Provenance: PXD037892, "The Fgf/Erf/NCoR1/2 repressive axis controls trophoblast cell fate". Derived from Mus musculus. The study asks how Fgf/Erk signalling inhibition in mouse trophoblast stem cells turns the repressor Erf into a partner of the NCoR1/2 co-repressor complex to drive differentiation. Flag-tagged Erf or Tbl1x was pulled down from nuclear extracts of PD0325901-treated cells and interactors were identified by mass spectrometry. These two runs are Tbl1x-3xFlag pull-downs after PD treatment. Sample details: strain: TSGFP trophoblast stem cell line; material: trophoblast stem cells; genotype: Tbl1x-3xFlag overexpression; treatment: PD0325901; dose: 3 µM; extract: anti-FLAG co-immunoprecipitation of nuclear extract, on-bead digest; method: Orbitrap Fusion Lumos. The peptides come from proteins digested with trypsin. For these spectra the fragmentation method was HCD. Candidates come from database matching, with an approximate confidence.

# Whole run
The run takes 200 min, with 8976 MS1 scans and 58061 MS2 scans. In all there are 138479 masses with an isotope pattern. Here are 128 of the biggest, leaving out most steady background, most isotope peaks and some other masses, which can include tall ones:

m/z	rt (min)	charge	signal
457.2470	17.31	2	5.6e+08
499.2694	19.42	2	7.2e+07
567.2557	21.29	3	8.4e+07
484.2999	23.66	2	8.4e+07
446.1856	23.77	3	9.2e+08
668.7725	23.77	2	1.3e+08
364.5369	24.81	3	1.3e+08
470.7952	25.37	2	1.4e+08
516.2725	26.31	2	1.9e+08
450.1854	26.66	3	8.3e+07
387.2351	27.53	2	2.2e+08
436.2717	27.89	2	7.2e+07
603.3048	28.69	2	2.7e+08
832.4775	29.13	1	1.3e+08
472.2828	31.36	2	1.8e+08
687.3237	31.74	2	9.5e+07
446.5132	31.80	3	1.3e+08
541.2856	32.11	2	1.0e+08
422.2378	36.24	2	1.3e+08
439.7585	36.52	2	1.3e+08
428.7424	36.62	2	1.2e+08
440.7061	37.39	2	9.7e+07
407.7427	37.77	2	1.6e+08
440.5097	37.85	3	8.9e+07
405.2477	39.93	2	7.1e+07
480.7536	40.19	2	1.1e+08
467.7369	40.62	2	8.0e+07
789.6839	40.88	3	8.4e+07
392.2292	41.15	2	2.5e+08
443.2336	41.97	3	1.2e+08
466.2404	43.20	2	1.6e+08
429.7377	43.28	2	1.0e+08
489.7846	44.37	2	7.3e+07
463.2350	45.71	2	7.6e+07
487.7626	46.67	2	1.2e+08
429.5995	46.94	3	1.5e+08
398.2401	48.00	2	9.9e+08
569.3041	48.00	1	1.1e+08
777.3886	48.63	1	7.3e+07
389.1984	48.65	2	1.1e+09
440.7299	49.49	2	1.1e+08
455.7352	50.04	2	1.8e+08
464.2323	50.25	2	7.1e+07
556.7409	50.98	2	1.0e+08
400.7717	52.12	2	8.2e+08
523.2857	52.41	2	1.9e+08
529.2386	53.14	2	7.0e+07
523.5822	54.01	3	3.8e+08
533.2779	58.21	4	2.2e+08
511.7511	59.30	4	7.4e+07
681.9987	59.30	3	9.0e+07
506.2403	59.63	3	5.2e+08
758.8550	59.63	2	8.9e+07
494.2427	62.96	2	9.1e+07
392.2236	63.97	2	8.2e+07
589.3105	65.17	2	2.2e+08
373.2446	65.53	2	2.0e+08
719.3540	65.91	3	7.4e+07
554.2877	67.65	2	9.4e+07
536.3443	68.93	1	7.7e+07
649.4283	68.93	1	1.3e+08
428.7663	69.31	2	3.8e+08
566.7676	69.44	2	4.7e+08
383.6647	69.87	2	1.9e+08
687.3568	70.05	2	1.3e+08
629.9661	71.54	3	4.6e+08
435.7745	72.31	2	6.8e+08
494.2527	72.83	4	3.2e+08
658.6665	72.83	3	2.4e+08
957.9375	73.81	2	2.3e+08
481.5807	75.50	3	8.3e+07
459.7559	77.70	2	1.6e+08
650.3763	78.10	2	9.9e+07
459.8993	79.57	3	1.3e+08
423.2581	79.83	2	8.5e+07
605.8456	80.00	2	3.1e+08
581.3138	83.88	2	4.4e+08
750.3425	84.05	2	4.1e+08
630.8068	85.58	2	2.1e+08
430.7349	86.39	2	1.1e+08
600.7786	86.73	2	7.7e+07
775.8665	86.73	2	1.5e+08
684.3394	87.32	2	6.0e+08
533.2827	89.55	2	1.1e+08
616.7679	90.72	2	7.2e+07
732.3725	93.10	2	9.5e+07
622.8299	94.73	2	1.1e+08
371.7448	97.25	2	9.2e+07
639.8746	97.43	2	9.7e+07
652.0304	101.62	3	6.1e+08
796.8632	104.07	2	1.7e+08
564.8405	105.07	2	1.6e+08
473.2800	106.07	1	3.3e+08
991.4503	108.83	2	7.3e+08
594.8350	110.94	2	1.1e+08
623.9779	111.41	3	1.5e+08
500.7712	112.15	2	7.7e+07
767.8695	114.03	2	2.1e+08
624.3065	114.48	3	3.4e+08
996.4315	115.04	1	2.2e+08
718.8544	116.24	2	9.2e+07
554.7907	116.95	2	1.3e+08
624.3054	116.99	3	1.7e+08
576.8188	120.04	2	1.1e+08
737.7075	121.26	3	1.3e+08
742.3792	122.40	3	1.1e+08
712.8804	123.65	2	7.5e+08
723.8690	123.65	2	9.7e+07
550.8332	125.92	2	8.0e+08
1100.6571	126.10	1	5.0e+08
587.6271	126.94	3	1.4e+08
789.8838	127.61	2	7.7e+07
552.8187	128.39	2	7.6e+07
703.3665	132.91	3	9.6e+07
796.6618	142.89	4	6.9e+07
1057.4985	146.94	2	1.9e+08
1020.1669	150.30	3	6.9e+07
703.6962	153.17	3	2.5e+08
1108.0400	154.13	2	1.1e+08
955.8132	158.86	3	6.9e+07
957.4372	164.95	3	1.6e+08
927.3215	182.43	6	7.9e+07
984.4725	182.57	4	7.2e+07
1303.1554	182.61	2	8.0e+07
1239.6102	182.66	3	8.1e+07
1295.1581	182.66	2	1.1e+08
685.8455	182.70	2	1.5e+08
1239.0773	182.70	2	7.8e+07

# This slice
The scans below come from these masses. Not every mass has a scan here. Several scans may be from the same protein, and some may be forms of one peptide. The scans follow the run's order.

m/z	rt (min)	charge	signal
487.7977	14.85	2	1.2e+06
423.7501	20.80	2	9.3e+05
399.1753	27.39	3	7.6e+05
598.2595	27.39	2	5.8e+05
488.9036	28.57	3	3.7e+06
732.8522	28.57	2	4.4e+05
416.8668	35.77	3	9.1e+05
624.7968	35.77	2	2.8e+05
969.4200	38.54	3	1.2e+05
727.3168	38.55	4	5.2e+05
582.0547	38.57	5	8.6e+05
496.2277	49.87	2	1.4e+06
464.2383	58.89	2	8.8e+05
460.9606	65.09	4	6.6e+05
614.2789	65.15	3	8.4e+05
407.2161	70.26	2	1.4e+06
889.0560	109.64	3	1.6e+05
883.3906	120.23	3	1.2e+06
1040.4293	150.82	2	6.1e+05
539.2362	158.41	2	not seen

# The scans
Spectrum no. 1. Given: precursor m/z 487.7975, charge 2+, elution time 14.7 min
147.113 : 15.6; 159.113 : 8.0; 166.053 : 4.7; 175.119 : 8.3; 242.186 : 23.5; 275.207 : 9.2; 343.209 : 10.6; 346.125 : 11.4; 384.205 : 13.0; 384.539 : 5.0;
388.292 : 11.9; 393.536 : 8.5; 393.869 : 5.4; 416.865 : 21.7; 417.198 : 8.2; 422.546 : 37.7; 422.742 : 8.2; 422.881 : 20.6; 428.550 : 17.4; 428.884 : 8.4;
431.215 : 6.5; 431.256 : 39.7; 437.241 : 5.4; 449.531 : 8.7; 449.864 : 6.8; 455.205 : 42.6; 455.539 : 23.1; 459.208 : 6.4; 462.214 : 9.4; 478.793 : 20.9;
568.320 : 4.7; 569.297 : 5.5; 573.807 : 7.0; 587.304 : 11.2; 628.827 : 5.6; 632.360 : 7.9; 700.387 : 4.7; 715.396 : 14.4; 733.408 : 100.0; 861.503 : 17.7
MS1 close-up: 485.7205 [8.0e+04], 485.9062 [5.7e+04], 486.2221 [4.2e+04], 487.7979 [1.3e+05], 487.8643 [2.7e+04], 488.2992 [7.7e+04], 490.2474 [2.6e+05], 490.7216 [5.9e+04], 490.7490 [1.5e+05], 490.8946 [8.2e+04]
Assignment: IKTEDIKK
ID confidence: confident
From: DNA topoisomerase 1 (Top1, Q04750)
Peak assignments:
147.113 y1
275.207 y2
388.292 y3
632.360 y5
733.408 y6
861.503 y7
431.256 y7^2+
242.186 b2
587.304 b5
700.387 b6
715.396 y6-18
422.742 y7-17^2+
569.297 b5-18
478.793 precursor-18^2+
346.125 int(TED)
459.208 int(TEDI)

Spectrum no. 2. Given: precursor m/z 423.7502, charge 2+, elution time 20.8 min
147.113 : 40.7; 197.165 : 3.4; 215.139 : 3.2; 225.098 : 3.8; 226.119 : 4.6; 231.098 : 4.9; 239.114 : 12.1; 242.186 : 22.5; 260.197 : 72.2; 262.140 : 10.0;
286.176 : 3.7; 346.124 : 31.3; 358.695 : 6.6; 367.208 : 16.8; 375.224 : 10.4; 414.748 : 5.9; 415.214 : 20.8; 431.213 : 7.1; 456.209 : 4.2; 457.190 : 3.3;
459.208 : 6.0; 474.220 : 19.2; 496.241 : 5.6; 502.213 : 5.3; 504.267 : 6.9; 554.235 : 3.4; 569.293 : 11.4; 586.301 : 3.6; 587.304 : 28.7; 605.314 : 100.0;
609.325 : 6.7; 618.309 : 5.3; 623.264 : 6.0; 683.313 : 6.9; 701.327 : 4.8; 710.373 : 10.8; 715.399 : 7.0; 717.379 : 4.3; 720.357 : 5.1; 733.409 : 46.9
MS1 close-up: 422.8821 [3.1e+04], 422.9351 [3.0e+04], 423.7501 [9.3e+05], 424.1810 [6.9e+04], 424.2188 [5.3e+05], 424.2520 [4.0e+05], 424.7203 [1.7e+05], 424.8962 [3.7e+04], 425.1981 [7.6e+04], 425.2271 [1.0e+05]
Compared with scan 1, this peptide measures about 128.09 Da lighter. Shared peaks include scan 1's b2, b5 and y1. Moved by the same mass, divided by the ion's charge: scan 1's y3 to 260.197 (y2 here), y5 to 504.267 (y4 here), y6 to 605.314 (y5 here), y7 to 733.409 (y6 here), y7^2+ to 367.208 (y6^2+ here).
Assignment: IKTEDIK
ID confidence: confident
From: DNA topoisomerase 1 (Top1, Q04750)
Peak assignments:
147.113 y1
260.197 y2
375.224 y3
504.267 y4
605.314 y5
733.409 y6
367.208 y6^2+
242.186 b2
587.304 b5
715.399 y6-18
358.695 y6-17^2+
569.293 b5-18
414.748 precursor-18^2+
231.098 int(TE)
346.124 int(TED)
459.208 int(TEDI)
474.220 int(KTED)
Probable second peptide in the scan: HTLAYDK, 2+, precursor 424.22. Ions: b2 239.114, y2 262.140, y4 496.241, b5 586.301, y5 609.325, b6 701.327, y6 710.373

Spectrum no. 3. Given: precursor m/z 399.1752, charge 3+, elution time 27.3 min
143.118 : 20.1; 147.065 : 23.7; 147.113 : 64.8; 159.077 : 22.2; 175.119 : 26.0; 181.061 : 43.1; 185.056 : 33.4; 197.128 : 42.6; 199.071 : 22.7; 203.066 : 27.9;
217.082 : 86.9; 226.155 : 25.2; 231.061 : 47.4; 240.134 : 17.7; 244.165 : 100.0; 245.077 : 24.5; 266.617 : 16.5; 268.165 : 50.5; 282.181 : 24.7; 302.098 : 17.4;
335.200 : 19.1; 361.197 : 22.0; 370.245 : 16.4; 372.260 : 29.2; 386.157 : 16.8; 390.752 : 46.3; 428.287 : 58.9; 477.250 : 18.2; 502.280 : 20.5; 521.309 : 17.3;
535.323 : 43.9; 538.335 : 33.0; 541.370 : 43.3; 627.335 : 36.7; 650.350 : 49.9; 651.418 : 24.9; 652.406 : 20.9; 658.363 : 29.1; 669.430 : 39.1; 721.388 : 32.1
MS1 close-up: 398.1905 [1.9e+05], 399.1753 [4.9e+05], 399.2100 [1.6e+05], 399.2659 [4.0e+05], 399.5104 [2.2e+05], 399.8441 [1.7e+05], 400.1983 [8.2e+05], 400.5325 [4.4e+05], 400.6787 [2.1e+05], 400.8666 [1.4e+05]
Assignment: DEDDADYKPK
ID confidence: confident
From: DNA topoisomerase 1 (Top1, Q04750)
Peak assignments:
147.113 y1
244.165 y2
372.260 y3
535.323 y4
268.165 y4^2+
650.350 y5
721.388 y6
361.197 y6^2+
245.077 b2
226.155 y2-18
217.082 a2
302.098 int(DDA)

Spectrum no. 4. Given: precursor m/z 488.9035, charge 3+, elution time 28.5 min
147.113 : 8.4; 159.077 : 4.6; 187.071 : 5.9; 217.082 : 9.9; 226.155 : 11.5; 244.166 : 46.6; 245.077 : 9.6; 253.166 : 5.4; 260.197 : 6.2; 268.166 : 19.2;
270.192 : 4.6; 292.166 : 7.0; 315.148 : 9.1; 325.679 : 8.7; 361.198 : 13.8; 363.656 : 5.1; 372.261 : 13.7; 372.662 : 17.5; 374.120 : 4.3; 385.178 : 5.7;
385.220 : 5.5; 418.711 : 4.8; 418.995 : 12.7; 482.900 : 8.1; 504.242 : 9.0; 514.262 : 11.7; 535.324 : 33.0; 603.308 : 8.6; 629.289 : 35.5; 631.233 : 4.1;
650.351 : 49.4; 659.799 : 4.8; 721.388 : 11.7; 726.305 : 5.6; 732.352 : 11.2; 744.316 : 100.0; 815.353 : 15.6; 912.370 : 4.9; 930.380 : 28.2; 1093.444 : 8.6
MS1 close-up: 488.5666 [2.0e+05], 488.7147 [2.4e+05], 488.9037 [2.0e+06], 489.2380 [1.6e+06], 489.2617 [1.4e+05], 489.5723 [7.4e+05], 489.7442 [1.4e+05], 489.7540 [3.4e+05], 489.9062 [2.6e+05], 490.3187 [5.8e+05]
Compared with scan 3, the neutral mass is about 269.18 Da heavier. Recurring here: scan 3's y1, y2, y3, y4, y4^2+, y5, y6 and y6^2+. Moved by the same mass: that scan's b2 to 514.262 (b4 here).
Assignment: LRDEDDADYKPK
ID confidence: confident
From: DNA topoisomerase 1 (Top1, Q04750)
Peak assignments:
147.113 y1
244.166 y2
372.261 y3
535.324 y4
268.166 y4^2+
650.351 y5
325.679 y5^2+
721.388 y6
361.198 y6^2+
418.711 y7^2+
270.192 b2
385.220 b3
514.262 b4
629.289 b5
315.148 b5^2+
744.316 b6
372.662 b6^2+
815.353 b7
930.380 b8
1093.444 b9
659.799 b11^2+
226.155 y2-18
253.166 b2-17
726.305 b6-18
363.656 b6-18^2+
912.370 b8-18
482.900 precursor-18^3+
159.077 int(DA-28)
187.071 int(DA)
292.166 int(YK)
Probable second peptide in the scan: DEEVEEAR, 2+, precursor 488.71. Ions: b2 245.077, b3 374.120, y4 504.242, y5 603.308, y6 732.352

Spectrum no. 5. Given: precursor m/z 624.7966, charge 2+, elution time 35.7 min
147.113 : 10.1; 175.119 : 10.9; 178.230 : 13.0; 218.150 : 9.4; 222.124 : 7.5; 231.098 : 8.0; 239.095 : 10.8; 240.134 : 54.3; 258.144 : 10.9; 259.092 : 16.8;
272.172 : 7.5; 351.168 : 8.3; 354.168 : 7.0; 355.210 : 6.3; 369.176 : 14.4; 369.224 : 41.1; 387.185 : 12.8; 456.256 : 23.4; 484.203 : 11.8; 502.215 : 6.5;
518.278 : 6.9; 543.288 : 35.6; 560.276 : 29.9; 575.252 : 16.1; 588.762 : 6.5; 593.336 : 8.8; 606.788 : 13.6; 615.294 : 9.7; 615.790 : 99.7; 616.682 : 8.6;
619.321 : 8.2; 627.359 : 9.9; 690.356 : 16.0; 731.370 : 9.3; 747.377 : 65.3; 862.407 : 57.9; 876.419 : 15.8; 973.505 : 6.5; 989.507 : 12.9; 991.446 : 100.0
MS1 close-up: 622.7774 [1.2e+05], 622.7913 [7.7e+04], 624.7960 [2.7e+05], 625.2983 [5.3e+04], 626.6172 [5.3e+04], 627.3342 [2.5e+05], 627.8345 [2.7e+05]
Assignment: EKEN[Deamidated]GFSSPPR
ID confidence: confident
From: DNA topoisomerase 1 (Top1, Q04750)
Peak assignments:
175.119 y1
272.172 y2
369.224 y3
456.256 y4
543.288 y5
690.356 y6
747.377 y7
862.407 y8
991.446 y9
560.276 y10^2+
258.144 b2
387.185 b3
502.215 b4
240.134 b2-18
369.176 b3-18
484.203 b4-18
615.790 precursor-18^2+

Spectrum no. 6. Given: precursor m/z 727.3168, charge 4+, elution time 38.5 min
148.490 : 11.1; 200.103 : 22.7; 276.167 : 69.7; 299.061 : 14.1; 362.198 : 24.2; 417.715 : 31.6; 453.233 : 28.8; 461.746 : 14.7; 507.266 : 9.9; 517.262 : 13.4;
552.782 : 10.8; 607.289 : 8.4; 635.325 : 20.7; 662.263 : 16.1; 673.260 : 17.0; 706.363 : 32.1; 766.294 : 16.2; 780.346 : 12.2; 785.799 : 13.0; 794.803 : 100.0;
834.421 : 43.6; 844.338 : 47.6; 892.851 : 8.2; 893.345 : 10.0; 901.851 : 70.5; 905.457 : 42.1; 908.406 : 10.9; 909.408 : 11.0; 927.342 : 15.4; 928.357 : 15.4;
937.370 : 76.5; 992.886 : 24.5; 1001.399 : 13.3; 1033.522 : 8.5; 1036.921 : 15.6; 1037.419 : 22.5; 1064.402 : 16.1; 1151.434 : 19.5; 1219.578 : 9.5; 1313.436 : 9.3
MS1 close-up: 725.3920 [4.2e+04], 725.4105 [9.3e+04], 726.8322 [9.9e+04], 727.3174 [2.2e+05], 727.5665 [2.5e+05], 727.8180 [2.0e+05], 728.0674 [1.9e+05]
Assignment: VQAHAQAQAQADVGGEGHSHSC[Methylthio]YHDTR
ID confidence: confident
From: E3 ubiquitin-protein ligase TRIM35 (Trim35, Q8C006)
Peak assignments:
276.167 y2
927.342 y7
1064.402 y8
1151.434 y9
673.260 y11^2+
766.294 y13^2+
794.803 y14^2+
844.338 y15^2+
901.851 y16^2+
937.370 y17^2+
1001.399 y18^2+
1036.921 y19^2+
507.266 b5
635.325 b6
706.363 b7
834.421 b8
417.715 b8^2+
905.457 b9
453.233 b9^2+
1033.522 b10
517.262 b10^2+
552.782 b11^2+
1219.578 b12
785.799 y14-18^2+
892.851 y16-18^2+
893.345 y16-17^2+
928.357 y17-18^2+
992.886 y18-17^2+
200.103 int(QA)
1037.419 y19^2+ 13C

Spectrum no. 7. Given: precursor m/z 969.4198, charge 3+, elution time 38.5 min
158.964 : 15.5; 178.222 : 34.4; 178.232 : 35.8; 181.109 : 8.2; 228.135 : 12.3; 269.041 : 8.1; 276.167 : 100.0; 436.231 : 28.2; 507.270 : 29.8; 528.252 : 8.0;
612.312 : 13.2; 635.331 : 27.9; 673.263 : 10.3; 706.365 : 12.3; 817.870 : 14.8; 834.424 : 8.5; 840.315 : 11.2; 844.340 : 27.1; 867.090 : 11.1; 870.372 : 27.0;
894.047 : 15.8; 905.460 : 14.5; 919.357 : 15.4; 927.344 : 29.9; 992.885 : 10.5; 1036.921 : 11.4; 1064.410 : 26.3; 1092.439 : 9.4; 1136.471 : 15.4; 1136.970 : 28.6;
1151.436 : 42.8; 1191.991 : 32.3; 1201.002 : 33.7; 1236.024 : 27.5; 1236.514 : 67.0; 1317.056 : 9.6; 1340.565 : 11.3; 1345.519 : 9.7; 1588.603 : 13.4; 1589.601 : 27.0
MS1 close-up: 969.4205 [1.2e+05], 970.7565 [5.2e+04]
The same neutral mass as scan 6, in a different charge state and at about the same time. Recurring here: scan 6's b9, y2, y7, y8, y9, y11^2+, y15^2+ and y19^2+.
Assignment: VQAHAQAQAQADVGGEGHSHSC[Methylthio]YHDTR
ID confidence: confident
From: E3 ubiquitin-protein ligase TRIM35 (Trim35, Q8C006)
Peak assignments:
276.167 y2
528.252 y4
840.315 y6
927.344 y7
1064.410 y8
1151.436 y9
1345.519 y11
673.263 y11^2+
1588.603 y14
844.340 y15^2+
1036.921 y19^2+
1136.471 y21^2+
1236.024 y23^2+
228.135 b2
436.231 b4
507.270 b5
635.331 b6
706.365 b7
834.424 b8
905.460 b9
992.885 y18-17^2+
1092.439 y20-17^2+
1191.991 y22-17^2+
1136.970 y21^2+ 13C

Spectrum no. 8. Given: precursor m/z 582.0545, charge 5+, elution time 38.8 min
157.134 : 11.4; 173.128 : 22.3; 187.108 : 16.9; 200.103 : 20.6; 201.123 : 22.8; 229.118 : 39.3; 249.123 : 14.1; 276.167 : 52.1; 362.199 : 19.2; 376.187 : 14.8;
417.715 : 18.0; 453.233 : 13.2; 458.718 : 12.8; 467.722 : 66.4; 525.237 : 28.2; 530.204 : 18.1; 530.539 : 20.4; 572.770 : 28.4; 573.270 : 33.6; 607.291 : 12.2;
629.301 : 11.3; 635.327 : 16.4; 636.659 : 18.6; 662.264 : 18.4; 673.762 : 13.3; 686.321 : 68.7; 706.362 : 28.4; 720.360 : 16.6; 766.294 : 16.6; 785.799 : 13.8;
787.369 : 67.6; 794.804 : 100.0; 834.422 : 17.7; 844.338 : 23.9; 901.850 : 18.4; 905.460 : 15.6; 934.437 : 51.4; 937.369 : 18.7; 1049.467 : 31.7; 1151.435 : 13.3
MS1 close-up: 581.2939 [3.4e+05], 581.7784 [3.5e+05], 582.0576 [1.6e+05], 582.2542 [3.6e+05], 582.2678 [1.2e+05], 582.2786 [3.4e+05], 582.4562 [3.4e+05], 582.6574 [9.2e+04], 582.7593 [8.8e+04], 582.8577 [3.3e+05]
Same neutral mass as scan 7, at another charge and at about the same time. Recurring here: scan 7's b6, b7, b8, b9, y2, y9 and y15^2+.
Assignment: VQAHAQAQAQADVGGEGHSHSC[Methylthio]YHDTR
ID confidence: probable
From: E3 ubiquitin-protein ligase TRIM35 (Trim35, Q8C006)
Peak assignments:
276.167 y2
1151.435 y9
766.294 y13^2+
794.804 y14^2+
530.204 y14^3+
844.338 y15^2+
901.850 y16^2+
937.369 y17^2+
635.327 b6
706.362 b7
834.422 b8
417.715 b8^2+
905.460 b9
453.233 b9^2+
785.799 y14-18^2+
530.539 y14^3+ 13C

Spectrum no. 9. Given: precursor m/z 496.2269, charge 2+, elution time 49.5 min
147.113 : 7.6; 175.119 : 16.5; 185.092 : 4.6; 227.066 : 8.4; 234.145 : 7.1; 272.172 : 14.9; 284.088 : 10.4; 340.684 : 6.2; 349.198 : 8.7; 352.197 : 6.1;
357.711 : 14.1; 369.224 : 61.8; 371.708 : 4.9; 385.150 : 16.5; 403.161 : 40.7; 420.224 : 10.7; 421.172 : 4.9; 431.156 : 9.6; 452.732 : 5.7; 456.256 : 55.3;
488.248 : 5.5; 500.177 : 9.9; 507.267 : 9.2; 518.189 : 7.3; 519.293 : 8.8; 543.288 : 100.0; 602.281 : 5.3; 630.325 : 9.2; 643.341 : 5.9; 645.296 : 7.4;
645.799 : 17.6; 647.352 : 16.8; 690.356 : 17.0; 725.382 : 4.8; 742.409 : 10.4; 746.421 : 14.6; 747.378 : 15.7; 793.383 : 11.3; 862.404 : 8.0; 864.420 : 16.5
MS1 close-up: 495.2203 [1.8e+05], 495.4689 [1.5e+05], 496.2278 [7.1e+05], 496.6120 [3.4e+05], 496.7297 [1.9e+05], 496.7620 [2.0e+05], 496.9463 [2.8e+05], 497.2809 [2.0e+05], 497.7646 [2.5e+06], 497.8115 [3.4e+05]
Compared with scan 5, this peptide measures about 257.14 Da lighter. Recurring here: that scan's y1, y2, y3, y4, y5, y6, y7 and y8.
Assignment: EN[Deamidated]GFSSPPR
ID confidence: confident
From: DNA topoisomerase 1 (Top1, Q04750)
Peak assignments:
175.119 y1
272.172 y2
369.224 y3
456.256 y4
543.288 y5
690.356 y6
747.378 y7
862.404 y8
352.197 y3-17
227.066 b2-18
284.088 b3-18
431.156 b4-18
518.189 b5-18
185.092 int(SP)

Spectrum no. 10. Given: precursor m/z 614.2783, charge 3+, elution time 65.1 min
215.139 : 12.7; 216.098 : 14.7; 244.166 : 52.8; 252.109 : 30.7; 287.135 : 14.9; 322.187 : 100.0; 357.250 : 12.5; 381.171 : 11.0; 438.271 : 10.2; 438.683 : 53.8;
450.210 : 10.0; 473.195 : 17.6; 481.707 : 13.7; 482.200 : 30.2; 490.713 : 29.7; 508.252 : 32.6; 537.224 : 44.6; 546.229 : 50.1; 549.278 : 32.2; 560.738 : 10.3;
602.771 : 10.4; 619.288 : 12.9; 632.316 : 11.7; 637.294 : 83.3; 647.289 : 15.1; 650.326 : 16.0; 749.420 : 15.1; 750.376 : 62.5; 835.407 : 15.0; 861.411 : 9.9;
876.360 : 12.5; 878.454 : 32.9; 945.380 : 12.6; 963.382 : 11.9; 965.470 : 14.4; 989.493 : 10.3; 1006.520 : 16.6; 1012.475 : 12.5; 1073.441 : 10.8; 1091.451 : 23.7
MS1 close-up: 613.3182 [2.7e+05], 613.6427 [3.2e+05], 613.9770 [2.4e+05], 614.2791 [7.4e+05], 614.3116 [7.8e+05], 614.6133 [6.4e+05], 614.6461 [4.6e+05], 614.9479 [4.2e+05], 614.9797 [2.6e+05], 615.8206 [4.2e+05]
Assignment: SGDHLHNDSQIEADFR
ID confidence: confident
From: DNA topoisomerase 1 (Top1, Q04750)
Peak assignments:
322.187 y2
508.252 y4
637.294 y5
750.376 y6
965.470 y8
647.289 b6
381.171 b7^2+
876.360 b8
438.683 b8^2+
482.200 b9^2+
1091.451 b10
546.229 b10^2+
602.771 b11^2+
619.288 y5-18
861.411 y7-17
945.380 b9-18
473.195 b9-18^2+
1073.441 b10-18
537.224 b10-18^2+
216.098 int(SQ)
Probable second peptide in the scan: HNPTVTGQQEQTYLPK, 3+, precursor 614.31. Ions: y2 244.166, b2 252.109, y3 357.250, b4 450.210, b5 549.278, b6 650.326, y6 749.420, b8 835.407, y8 1006.520

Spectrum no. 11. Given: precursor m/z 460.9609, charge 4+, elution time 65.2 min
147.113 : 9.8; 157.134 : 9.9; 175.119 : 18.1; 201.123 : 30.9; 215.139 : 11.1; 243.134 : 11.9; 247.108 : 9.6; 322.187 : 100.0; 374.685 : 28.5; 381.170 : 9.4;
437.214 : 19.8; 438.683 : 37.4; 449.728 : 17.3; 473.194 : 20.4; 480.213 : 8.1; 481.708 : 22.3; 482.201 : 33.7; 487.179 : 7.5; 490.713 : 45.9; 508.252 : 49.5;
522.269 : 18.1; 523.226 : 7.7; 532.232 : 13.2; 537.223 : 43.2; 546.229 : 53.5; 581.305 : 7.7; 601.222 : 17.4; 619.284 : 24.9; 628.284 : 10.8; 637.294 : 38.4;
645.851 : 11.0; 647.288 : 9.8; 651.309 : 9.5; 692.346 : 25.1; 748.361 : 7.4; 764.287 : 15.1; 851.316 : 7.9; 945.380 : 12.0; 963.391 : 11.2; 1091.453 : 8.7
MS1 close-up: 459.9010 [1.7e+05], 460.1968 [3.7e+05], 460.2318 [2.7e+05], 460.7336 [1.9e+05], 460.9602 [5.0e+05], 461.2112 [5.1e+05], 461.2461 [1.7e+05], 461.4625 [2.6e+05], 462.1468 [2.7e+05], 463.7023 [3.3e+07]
The same neutral mass as scan 10, at another charge and at about the same time. Recurring here: scan 10's b7^2+, b8^2+, b9^2+, b10, b10^2+, y2, y4 and y5.
Assignment: SGDHLHNDSQIEADFR
ID confidence: confident
From: DNA topoisomerase 1 (Top1, Q04750)
Peak assignments:
175.119 y1
322.187 y2
437.214 y3
508.252 y4
637.294 y5
647.288 b6
381.170 b7^2+
438.683 b8^2+
963.391 b9
482.201 b9^2+
1091.453 b10
546.229 b10^2+
619.284 y5-18
945.380 b9-18
473.194 b9-18^2+
537.223 b10-18^2+
215.139 int(IE-28)
243.134 int(IE)

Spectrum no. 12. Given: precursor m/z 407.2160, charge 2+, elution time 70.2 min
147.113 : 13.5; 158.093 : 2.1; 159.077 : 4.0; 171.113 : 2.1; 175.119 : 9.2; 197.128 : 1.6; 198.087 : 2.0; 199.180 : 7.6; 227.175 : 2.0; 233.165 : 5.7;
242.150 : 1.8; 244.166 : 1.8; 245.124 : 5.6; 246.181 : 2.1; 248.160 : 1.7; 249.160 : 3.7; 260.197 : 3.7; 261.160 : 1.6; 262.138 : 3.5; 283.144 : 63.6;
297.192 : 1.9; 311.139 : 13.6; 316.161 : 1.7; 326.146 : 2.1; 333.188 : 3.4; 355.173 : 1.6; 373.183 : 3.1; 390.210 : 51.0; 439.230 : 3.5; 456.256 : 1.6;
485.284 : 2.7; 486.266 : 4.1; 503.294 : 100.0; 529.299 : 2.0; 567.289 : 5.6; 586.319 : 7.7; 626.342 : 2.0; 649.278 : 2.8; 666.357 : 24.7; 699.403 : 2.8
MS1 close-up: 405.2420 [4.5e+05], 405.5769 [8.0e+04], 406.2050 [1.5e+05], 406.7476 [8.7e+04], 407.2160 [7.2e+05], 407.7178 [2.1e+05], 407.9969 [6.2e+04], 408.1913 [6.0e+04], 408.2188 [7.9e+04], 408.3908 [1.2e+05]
Assignment: FYLGASR
ID confidence: confident
From: E3 ubiquitin-protein ligase TRIM35 (Trim35, Q8C006)
Peak assignments:
175.119 y1
333.188 y3
390.210 y4
503.294 y5
666.357 y6
311.139 b2
158.093 y1-17
245.124 y2-17
316.161 y3-17
373.183 y4-17
485.284 y5-18
486.266 y5-17
283.144 a2
159.077 int(AS)
171.113 int(LG)
242.150 int(LGA)

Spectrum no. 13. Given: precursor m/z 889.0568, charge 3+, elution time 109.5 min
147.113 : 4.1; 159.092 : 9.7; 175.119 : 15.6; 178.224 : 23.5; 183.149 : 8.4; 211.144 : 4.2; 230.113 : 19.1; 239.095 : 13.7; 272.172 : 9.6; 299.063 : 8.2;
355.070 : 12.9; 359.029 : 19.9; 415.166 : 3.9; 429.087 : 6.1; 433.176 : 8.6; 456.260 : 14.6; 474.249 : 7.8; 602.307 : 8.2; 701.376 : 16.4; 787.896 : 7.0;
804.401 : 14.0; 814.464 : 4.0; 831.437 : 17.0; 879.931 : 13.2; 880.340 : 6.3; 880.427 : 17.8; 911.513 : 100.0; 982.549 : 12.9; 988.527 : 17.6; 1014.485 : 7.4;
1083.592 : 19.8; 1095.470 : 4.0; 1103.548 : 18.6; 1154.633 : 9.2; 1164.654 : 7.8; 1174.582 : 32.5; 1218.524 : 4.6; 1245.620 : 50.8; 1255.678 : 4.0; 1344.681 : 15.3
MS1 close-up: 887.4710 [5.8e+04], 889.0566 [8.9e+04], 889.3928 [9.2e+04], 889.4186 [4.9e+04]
Assignment: TQGVDGDHC[Methylthio]M[Oxidation]TSDTATAPLVQAMPR at M+1
ID confidence: confident
From: E3 ubiquitin-protein ligase TRIM35 (Trim35, Q8C006)
Peak assignments:
175.119 y1
272.172 y2
474.249 y4
602.307 y5
701.376 y6
814.464 y7
911.513 y8
456.260 y8^2+
982.549 y9
1083.592 y10
1154.633 y11
1255.678 y12
230.113 b2
183.149 int(PL-28)
211.144 int(PL)

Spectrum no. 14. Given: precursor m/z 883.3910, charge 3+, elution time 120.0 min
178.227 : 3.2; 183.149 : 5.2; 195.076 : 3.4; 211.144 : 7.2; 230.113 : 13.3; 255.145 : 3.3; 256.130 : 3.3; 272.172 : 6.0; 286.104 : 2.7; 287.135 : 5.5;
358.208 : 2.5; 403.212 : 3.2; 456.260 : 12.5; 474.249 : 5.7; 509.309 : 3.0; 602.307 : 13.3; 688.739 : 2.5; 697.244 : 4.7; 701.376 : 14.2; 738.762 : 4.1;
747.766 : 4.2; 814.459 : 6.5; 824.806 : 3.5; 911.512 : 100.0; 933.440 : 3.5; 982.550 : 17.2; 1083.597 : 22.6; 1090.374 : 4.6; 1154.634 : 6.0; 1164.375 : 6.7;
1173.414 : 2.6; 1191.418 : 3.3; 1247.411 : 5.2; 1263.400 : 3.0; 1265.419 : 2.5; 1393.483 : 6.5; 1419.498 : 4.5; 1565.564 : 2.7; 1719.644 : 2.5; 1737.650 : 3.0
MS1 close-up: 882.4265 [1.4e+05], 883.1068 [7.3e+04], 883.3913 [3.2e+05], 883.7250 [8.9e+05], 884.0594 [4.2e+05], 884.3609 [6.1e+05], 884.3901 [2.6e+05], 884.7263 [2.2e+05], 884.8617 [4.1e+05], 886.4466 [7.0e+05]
Assignment: TQGVDGDHC[Methylthio]MTSDTATAPLVQAMPR
ID confidence: confident
From: E3 ubiquitin-protein ligase TRIM35 (Trim35, Q8C006)
Peak assignments:
272.172 y2
403.212 y3
474.249 y4
602.307 y5
701.376 y6
814.459 y7
911.512 y8
456.260 y8^2+
982.550 y9
1083.597 y10
1154.634 y11
230.113 b2
287.135 b3
1090.374 b10
1191.418 b11
1393.483 b13
697.244 b13^2+
747.766 b14^2+
1565.564 b15
1737.650 b17
255.145 y2-17
1173.414 b11-18
738.762 b14-18^2+
824.806 b16-18^2+
1719.644 b17-18
183.149 int(PL-28)
211.144 int(PL)
509.309 int(PLVQA)

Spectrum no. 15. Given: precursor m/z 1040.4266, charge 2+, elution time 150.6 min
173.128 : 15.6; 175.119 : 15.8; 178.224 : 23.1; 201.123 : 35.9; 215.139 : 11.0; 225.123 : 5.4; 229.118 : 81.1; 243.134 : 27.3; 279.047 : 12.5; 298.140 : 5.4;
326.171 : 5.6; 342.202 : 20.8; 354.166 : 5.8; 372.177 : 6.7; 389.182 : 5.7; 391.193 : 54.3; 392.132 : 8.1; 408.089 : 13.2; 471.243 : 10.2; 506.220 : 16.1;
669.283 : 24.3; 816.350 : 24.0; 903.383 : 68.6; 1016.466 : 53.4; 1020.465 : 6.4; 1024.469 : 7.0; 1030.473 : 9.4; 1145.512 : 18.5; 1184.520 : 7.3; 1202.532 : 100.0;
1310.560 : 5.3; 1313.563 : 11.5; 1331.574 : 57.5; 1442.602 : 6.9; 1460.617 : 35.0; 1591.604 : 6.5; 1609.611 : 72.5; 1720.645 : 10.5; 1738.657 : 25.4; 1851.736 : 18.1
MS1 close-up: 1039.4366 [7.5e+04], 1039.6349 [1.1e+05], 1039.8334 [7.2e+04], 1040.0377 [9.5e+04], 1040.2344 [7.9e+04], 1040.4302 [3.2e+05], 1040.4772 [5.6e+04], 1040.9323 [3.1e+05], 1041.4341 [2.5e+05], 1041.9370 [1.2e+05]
Assignment: VELEC[Methylthio]EEGELSFYDSER
ID confidence: confident
From: E3 ubiquitin-protein ligase TRIM35 (Trim35, Q8C006)
Peak assignments:
175.119 y1
391.193 y3
506.220 y4
669.283 y5
816.350 y6
903.383 y7
1016.466 y8
1145.512 y9
1202.532 y10
1331.574 y11
1460.617 y12
1609.611 y13
1738.657 y14
1851.736 y15
229.118 b2
342.202 b3
471.243 b4
1184.520 y10-18
1313.563 y11-18
1442.602 y12-18
1591.604 y13-18
1720.645 y14-18
201.123 a2
215.139 int(EL-28)
225.123 int(EL-18)
243.134 int(EL)
279.047 int(EC[Methylthio])
354.166 int(ELE-18)
372.177 int(ELE)
392.132 int(LEC[Methylthio])
408.089 int(EC[Methylthio]E)

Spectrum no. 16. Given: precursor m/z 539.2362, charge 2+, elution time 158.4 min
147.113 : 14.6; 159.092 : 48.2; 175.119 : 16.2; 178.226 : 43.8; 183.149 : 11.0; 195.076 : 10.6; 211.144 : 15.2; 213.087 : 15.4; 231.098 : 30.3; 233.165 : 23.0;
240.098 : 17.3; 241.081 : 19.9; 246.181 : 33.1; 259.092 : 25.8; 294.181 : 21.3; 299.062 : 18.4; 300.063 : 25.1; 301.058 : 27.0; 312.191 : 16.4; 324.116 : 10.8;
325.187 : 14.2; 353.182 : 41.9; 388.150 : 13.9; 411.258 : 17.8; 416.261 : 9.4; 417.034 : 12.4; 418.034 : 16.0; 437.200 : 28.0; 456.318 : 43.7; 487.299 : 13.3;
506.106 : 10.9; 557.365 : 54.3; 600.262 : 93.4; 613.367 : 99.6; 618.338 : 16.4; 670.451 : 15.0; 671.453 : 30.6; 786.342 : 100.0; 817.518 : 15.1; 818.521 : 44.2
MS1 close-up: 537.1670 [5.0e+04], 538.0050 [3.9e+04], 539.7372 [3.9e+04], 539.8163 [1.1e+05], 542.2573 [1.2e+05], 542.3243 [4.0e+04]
Assignment: SGFWYLC[Methylthio]R
ID confidence: confident
From: E3 ubiquitin-protein ligase TRIM35 (Trim35, Q8C006)
Peak assignments:
175.119 y1
324.116 y2
437.200 y3
600.262 y4
786.342 y5
159.092 W immonium

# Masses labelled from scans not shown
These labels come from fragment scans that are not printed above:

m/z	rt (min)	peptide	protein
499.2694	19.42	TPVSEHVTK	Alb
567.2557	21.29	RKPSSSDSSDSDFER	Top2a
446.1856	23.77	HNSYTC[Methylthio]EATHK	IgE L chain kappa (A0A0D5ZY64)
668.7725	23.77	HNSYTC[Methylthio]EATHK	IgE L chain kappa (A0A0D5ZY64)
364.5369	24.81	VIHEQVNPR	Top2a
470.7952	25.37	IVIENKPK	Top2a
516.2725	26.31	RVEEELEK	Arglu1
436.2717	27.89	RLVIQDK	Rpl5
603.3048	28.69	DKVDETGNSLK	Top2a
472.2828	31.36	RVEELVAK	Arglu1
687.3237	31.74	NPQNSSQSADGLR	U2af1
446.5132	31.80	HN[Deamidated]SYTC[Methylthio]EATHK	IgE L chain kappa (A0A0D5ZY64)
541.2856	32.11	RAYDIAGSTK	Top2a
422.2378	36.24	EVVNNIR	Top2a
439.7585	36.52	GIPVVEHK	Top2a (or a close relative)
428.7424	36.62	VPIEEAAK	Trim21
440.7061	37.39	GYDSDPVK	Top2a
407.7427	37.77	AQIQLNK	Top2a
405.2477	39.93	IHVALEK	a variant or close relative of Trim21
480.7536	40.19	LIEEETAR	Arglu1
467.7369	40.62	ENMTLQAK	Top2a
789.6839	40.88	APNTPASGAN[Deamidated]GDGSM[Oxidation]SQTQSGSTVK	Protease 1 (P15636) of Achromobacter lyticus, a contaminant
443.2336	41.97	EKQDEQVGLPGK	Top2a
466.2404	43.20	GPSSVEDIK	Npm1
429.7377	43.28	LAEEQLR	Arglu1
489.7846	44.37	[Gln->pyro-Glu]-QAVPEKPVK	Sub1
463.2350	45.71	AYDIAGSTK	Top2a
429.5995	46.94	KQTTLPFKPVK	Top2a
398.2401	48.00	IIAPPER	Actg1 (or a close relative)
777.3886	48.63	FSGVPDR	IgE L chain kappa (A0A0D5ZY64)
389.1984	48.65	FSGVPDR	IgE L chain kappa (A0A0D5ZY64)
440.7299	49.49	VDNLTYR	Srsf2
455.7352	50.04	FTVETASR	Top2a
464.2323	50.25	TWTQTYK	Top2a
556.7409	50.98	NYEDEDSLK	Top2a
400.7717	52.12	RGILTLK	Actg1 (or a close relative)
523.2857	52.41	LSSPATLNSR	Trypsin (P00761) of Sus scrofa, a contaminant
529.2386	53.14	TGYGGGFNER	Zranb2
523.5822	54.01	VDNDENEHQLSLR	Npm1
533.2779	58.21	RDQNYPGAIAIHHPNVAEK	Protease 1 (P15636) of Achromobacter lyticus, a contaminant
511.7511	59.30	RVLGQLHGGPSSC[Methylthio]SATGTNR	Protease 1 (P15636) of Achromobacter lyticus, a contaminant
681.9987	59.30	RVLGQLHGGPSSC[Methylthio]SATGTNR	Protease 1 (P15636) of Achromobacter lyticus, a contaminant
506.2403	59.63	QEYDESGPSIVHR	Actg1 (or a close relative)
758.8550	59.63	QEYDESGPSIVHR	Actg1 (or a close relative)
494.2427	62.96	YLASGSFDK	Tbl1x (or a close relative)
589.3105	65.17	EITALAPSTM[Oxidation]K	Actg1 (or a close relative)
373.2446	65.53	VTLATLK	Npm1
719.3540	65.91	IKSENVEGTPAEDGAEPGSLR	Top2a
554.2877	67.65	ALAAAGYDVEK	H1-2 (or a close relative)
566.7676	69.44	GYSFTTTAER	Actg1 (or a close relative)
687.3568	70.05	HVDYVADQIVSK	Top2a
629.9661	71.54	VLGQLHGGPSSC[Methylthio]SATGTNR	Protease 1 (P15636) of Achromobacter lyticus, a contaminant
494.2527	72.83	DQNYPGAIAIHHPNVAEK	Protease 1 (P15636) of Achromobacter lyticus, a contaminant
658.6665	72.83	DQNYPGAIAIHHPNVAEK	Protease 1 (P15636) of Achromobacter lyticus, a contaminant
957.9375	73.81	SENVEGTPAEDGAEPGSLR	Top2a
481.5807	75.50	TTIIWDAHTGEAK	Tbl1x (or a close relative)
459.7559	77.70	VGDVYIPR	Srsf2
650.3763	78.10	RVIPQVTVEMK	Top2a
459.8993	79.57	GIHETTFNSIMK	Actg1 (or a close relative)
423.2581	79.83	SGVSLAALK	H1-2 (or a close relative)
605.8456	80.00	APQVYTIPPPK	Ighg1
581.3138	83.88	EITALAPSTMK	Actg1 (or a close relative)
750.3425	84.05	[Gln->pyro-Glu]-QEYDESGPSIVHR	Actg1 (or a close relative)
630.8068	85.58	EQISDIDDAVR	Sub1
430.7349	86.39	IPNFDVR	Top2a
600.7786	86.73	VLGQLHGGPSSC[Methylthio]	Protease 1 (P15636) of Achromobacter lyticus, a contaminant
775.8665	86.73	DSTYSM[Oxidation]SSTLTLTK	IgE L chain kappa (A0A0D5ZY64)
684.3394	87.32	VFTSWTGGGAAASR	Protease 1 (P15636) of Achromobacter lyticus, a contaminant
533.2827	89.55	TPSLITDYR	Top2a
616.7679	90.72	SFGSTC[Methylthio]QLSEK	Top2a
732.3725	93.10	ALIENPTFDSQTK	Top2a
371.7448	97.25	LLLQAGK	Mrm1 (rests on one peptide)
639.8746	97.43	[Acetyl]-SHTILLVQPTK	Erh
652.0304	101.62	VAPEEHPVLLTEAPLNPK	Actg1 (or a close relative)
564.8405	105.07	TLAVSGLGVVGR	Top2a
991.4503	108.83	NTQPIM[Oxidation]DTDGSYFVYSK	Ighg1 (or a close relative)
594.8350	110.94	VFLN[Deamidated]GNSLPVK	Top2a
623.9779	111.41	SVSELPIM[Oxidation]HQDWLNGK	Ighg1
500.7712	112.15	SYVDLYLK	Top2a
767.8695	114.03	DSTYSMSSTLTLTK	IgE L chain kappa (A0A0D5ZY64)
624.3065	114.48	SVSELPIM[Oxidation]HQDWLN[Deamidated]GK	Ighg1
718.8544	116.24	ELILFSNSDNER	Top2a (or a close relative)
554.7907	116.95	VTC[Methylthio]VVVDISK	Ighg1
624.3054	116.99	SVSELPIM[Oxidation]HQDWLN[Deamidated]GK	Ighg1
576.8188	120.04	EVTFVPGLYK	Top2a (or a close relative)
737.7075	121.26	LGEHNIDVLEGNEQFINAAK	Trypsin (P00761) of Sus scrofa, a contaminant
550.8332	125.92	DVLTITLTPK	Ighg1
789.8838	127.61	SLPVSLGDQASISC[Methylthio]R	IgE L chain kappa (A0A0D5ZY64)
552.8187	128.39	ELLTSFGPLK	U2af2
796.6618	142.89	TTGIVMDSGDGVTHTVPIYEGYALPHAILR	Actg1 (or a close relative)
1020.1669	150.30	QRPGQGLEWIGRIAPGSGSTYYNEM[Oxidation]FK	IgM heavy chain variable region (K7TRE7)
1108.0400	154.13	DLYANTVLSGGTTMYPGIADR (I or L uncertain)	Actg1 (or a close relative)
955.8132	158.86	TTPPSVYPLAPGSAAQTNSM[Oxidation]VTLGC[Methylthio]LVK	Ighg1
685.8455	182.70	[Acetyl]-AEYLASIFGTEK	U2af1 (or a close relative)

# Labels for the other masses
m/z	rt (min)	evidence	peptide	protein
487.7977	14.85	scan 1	IKTEDIKK	Top1
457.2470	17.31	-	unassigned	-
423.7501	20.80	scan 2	IKTEDIK	Top1
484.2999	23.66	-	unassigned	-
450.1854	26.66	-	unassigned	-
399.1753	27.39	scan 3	DEDDADYKPK	Top1
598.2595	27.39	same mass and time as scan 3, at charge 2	DEDDADYKPK	Top1
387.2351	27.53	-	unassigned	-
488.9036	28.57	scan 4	LRDEDDADYKPK	Top1
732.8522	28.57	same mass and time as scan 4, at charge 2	LRDEDDADYKPK	Top1
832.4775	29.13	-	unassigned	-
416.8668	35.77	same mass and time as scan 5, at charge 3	EKEN[Deamidated]GFSSPPR	Top1
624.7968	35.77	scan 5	EKEN[Deamidated]GFSSPPR	Top1
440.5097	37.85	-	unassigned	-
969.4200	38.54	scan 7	VQAHAQAQAQADVGGEGHSHSC[Methylthio]YHDTR	Trim35
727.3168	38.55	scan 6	VQAHAQAQAQADVGGEGHSHSC[Methylthio]YHDTR	Trim35
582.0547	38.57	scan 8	VQAHAQAQAQADVGGEGHSHSC[Methylthio]YHDTR	Trim35
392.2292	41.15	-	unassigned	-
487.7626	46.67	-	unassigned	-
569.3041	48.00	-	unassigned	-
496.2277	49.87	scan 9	EN[Deamidated]GFSSPPR	Top1
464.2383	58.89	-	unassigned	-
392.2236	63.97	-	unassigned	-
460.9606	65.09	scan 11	SGDHLHNDSQIEADFR	Top1
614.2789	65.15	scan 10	SGDHLHNDSQIEADFR	Top1
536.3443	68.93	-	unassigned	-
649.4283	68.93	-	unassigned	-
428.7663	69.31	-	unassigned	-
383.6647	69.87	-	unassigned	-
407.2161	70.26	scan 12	FYLGASR	Trim35
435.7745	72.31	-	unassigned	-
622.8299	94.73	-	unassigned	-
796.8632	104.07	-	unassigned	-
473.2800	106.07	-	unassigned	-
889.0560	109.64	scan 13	TQGVDGDHC[Methylthio]M[Oxidation]TSDTATAPLVQAMPR at M+1	Trim35
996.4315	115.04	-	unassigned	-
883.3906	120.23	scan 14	TQGVDGDHC[Methylthio]MTSDTATAPLVQAMPR	Trim35
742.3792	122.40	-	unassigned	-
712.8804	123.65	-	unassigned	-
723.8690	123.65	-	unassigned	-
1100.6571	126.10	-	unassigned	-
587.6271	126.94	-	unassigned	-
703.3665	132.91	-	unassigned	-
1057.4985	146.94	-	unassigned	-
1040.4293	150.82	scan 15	VELEC[Methylthio]EEGELSFYDSER	Trim35
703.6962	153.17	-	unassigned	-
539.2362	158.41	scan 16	SGFWYLC[Methylthio]R	Trim35
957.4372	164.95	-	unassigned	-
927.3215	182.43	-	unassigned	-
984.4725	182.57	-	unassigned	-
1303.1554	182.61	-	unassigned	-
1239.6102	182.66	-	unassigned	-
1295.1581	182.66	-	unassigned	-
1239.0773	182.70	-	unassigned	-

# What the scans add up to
- Scans 1, 2, 3, 4, 5, 9, 10 and 11: 7 peptides of DNA topoisomerase 1 (Top1, Q04750). These scans cover residues 2-17, 107-117, 141-152 and 154-161 of its 767 residues.
- Scans 6, 7, 8, 12, 13, 14, 15 and 16: 5 peptides of E3 ubiquitin-protein ligase TRIM35 (Trim35, Q8C006). These scans cover residues 375-434, 438-454 and 472-478 of its 501 residues.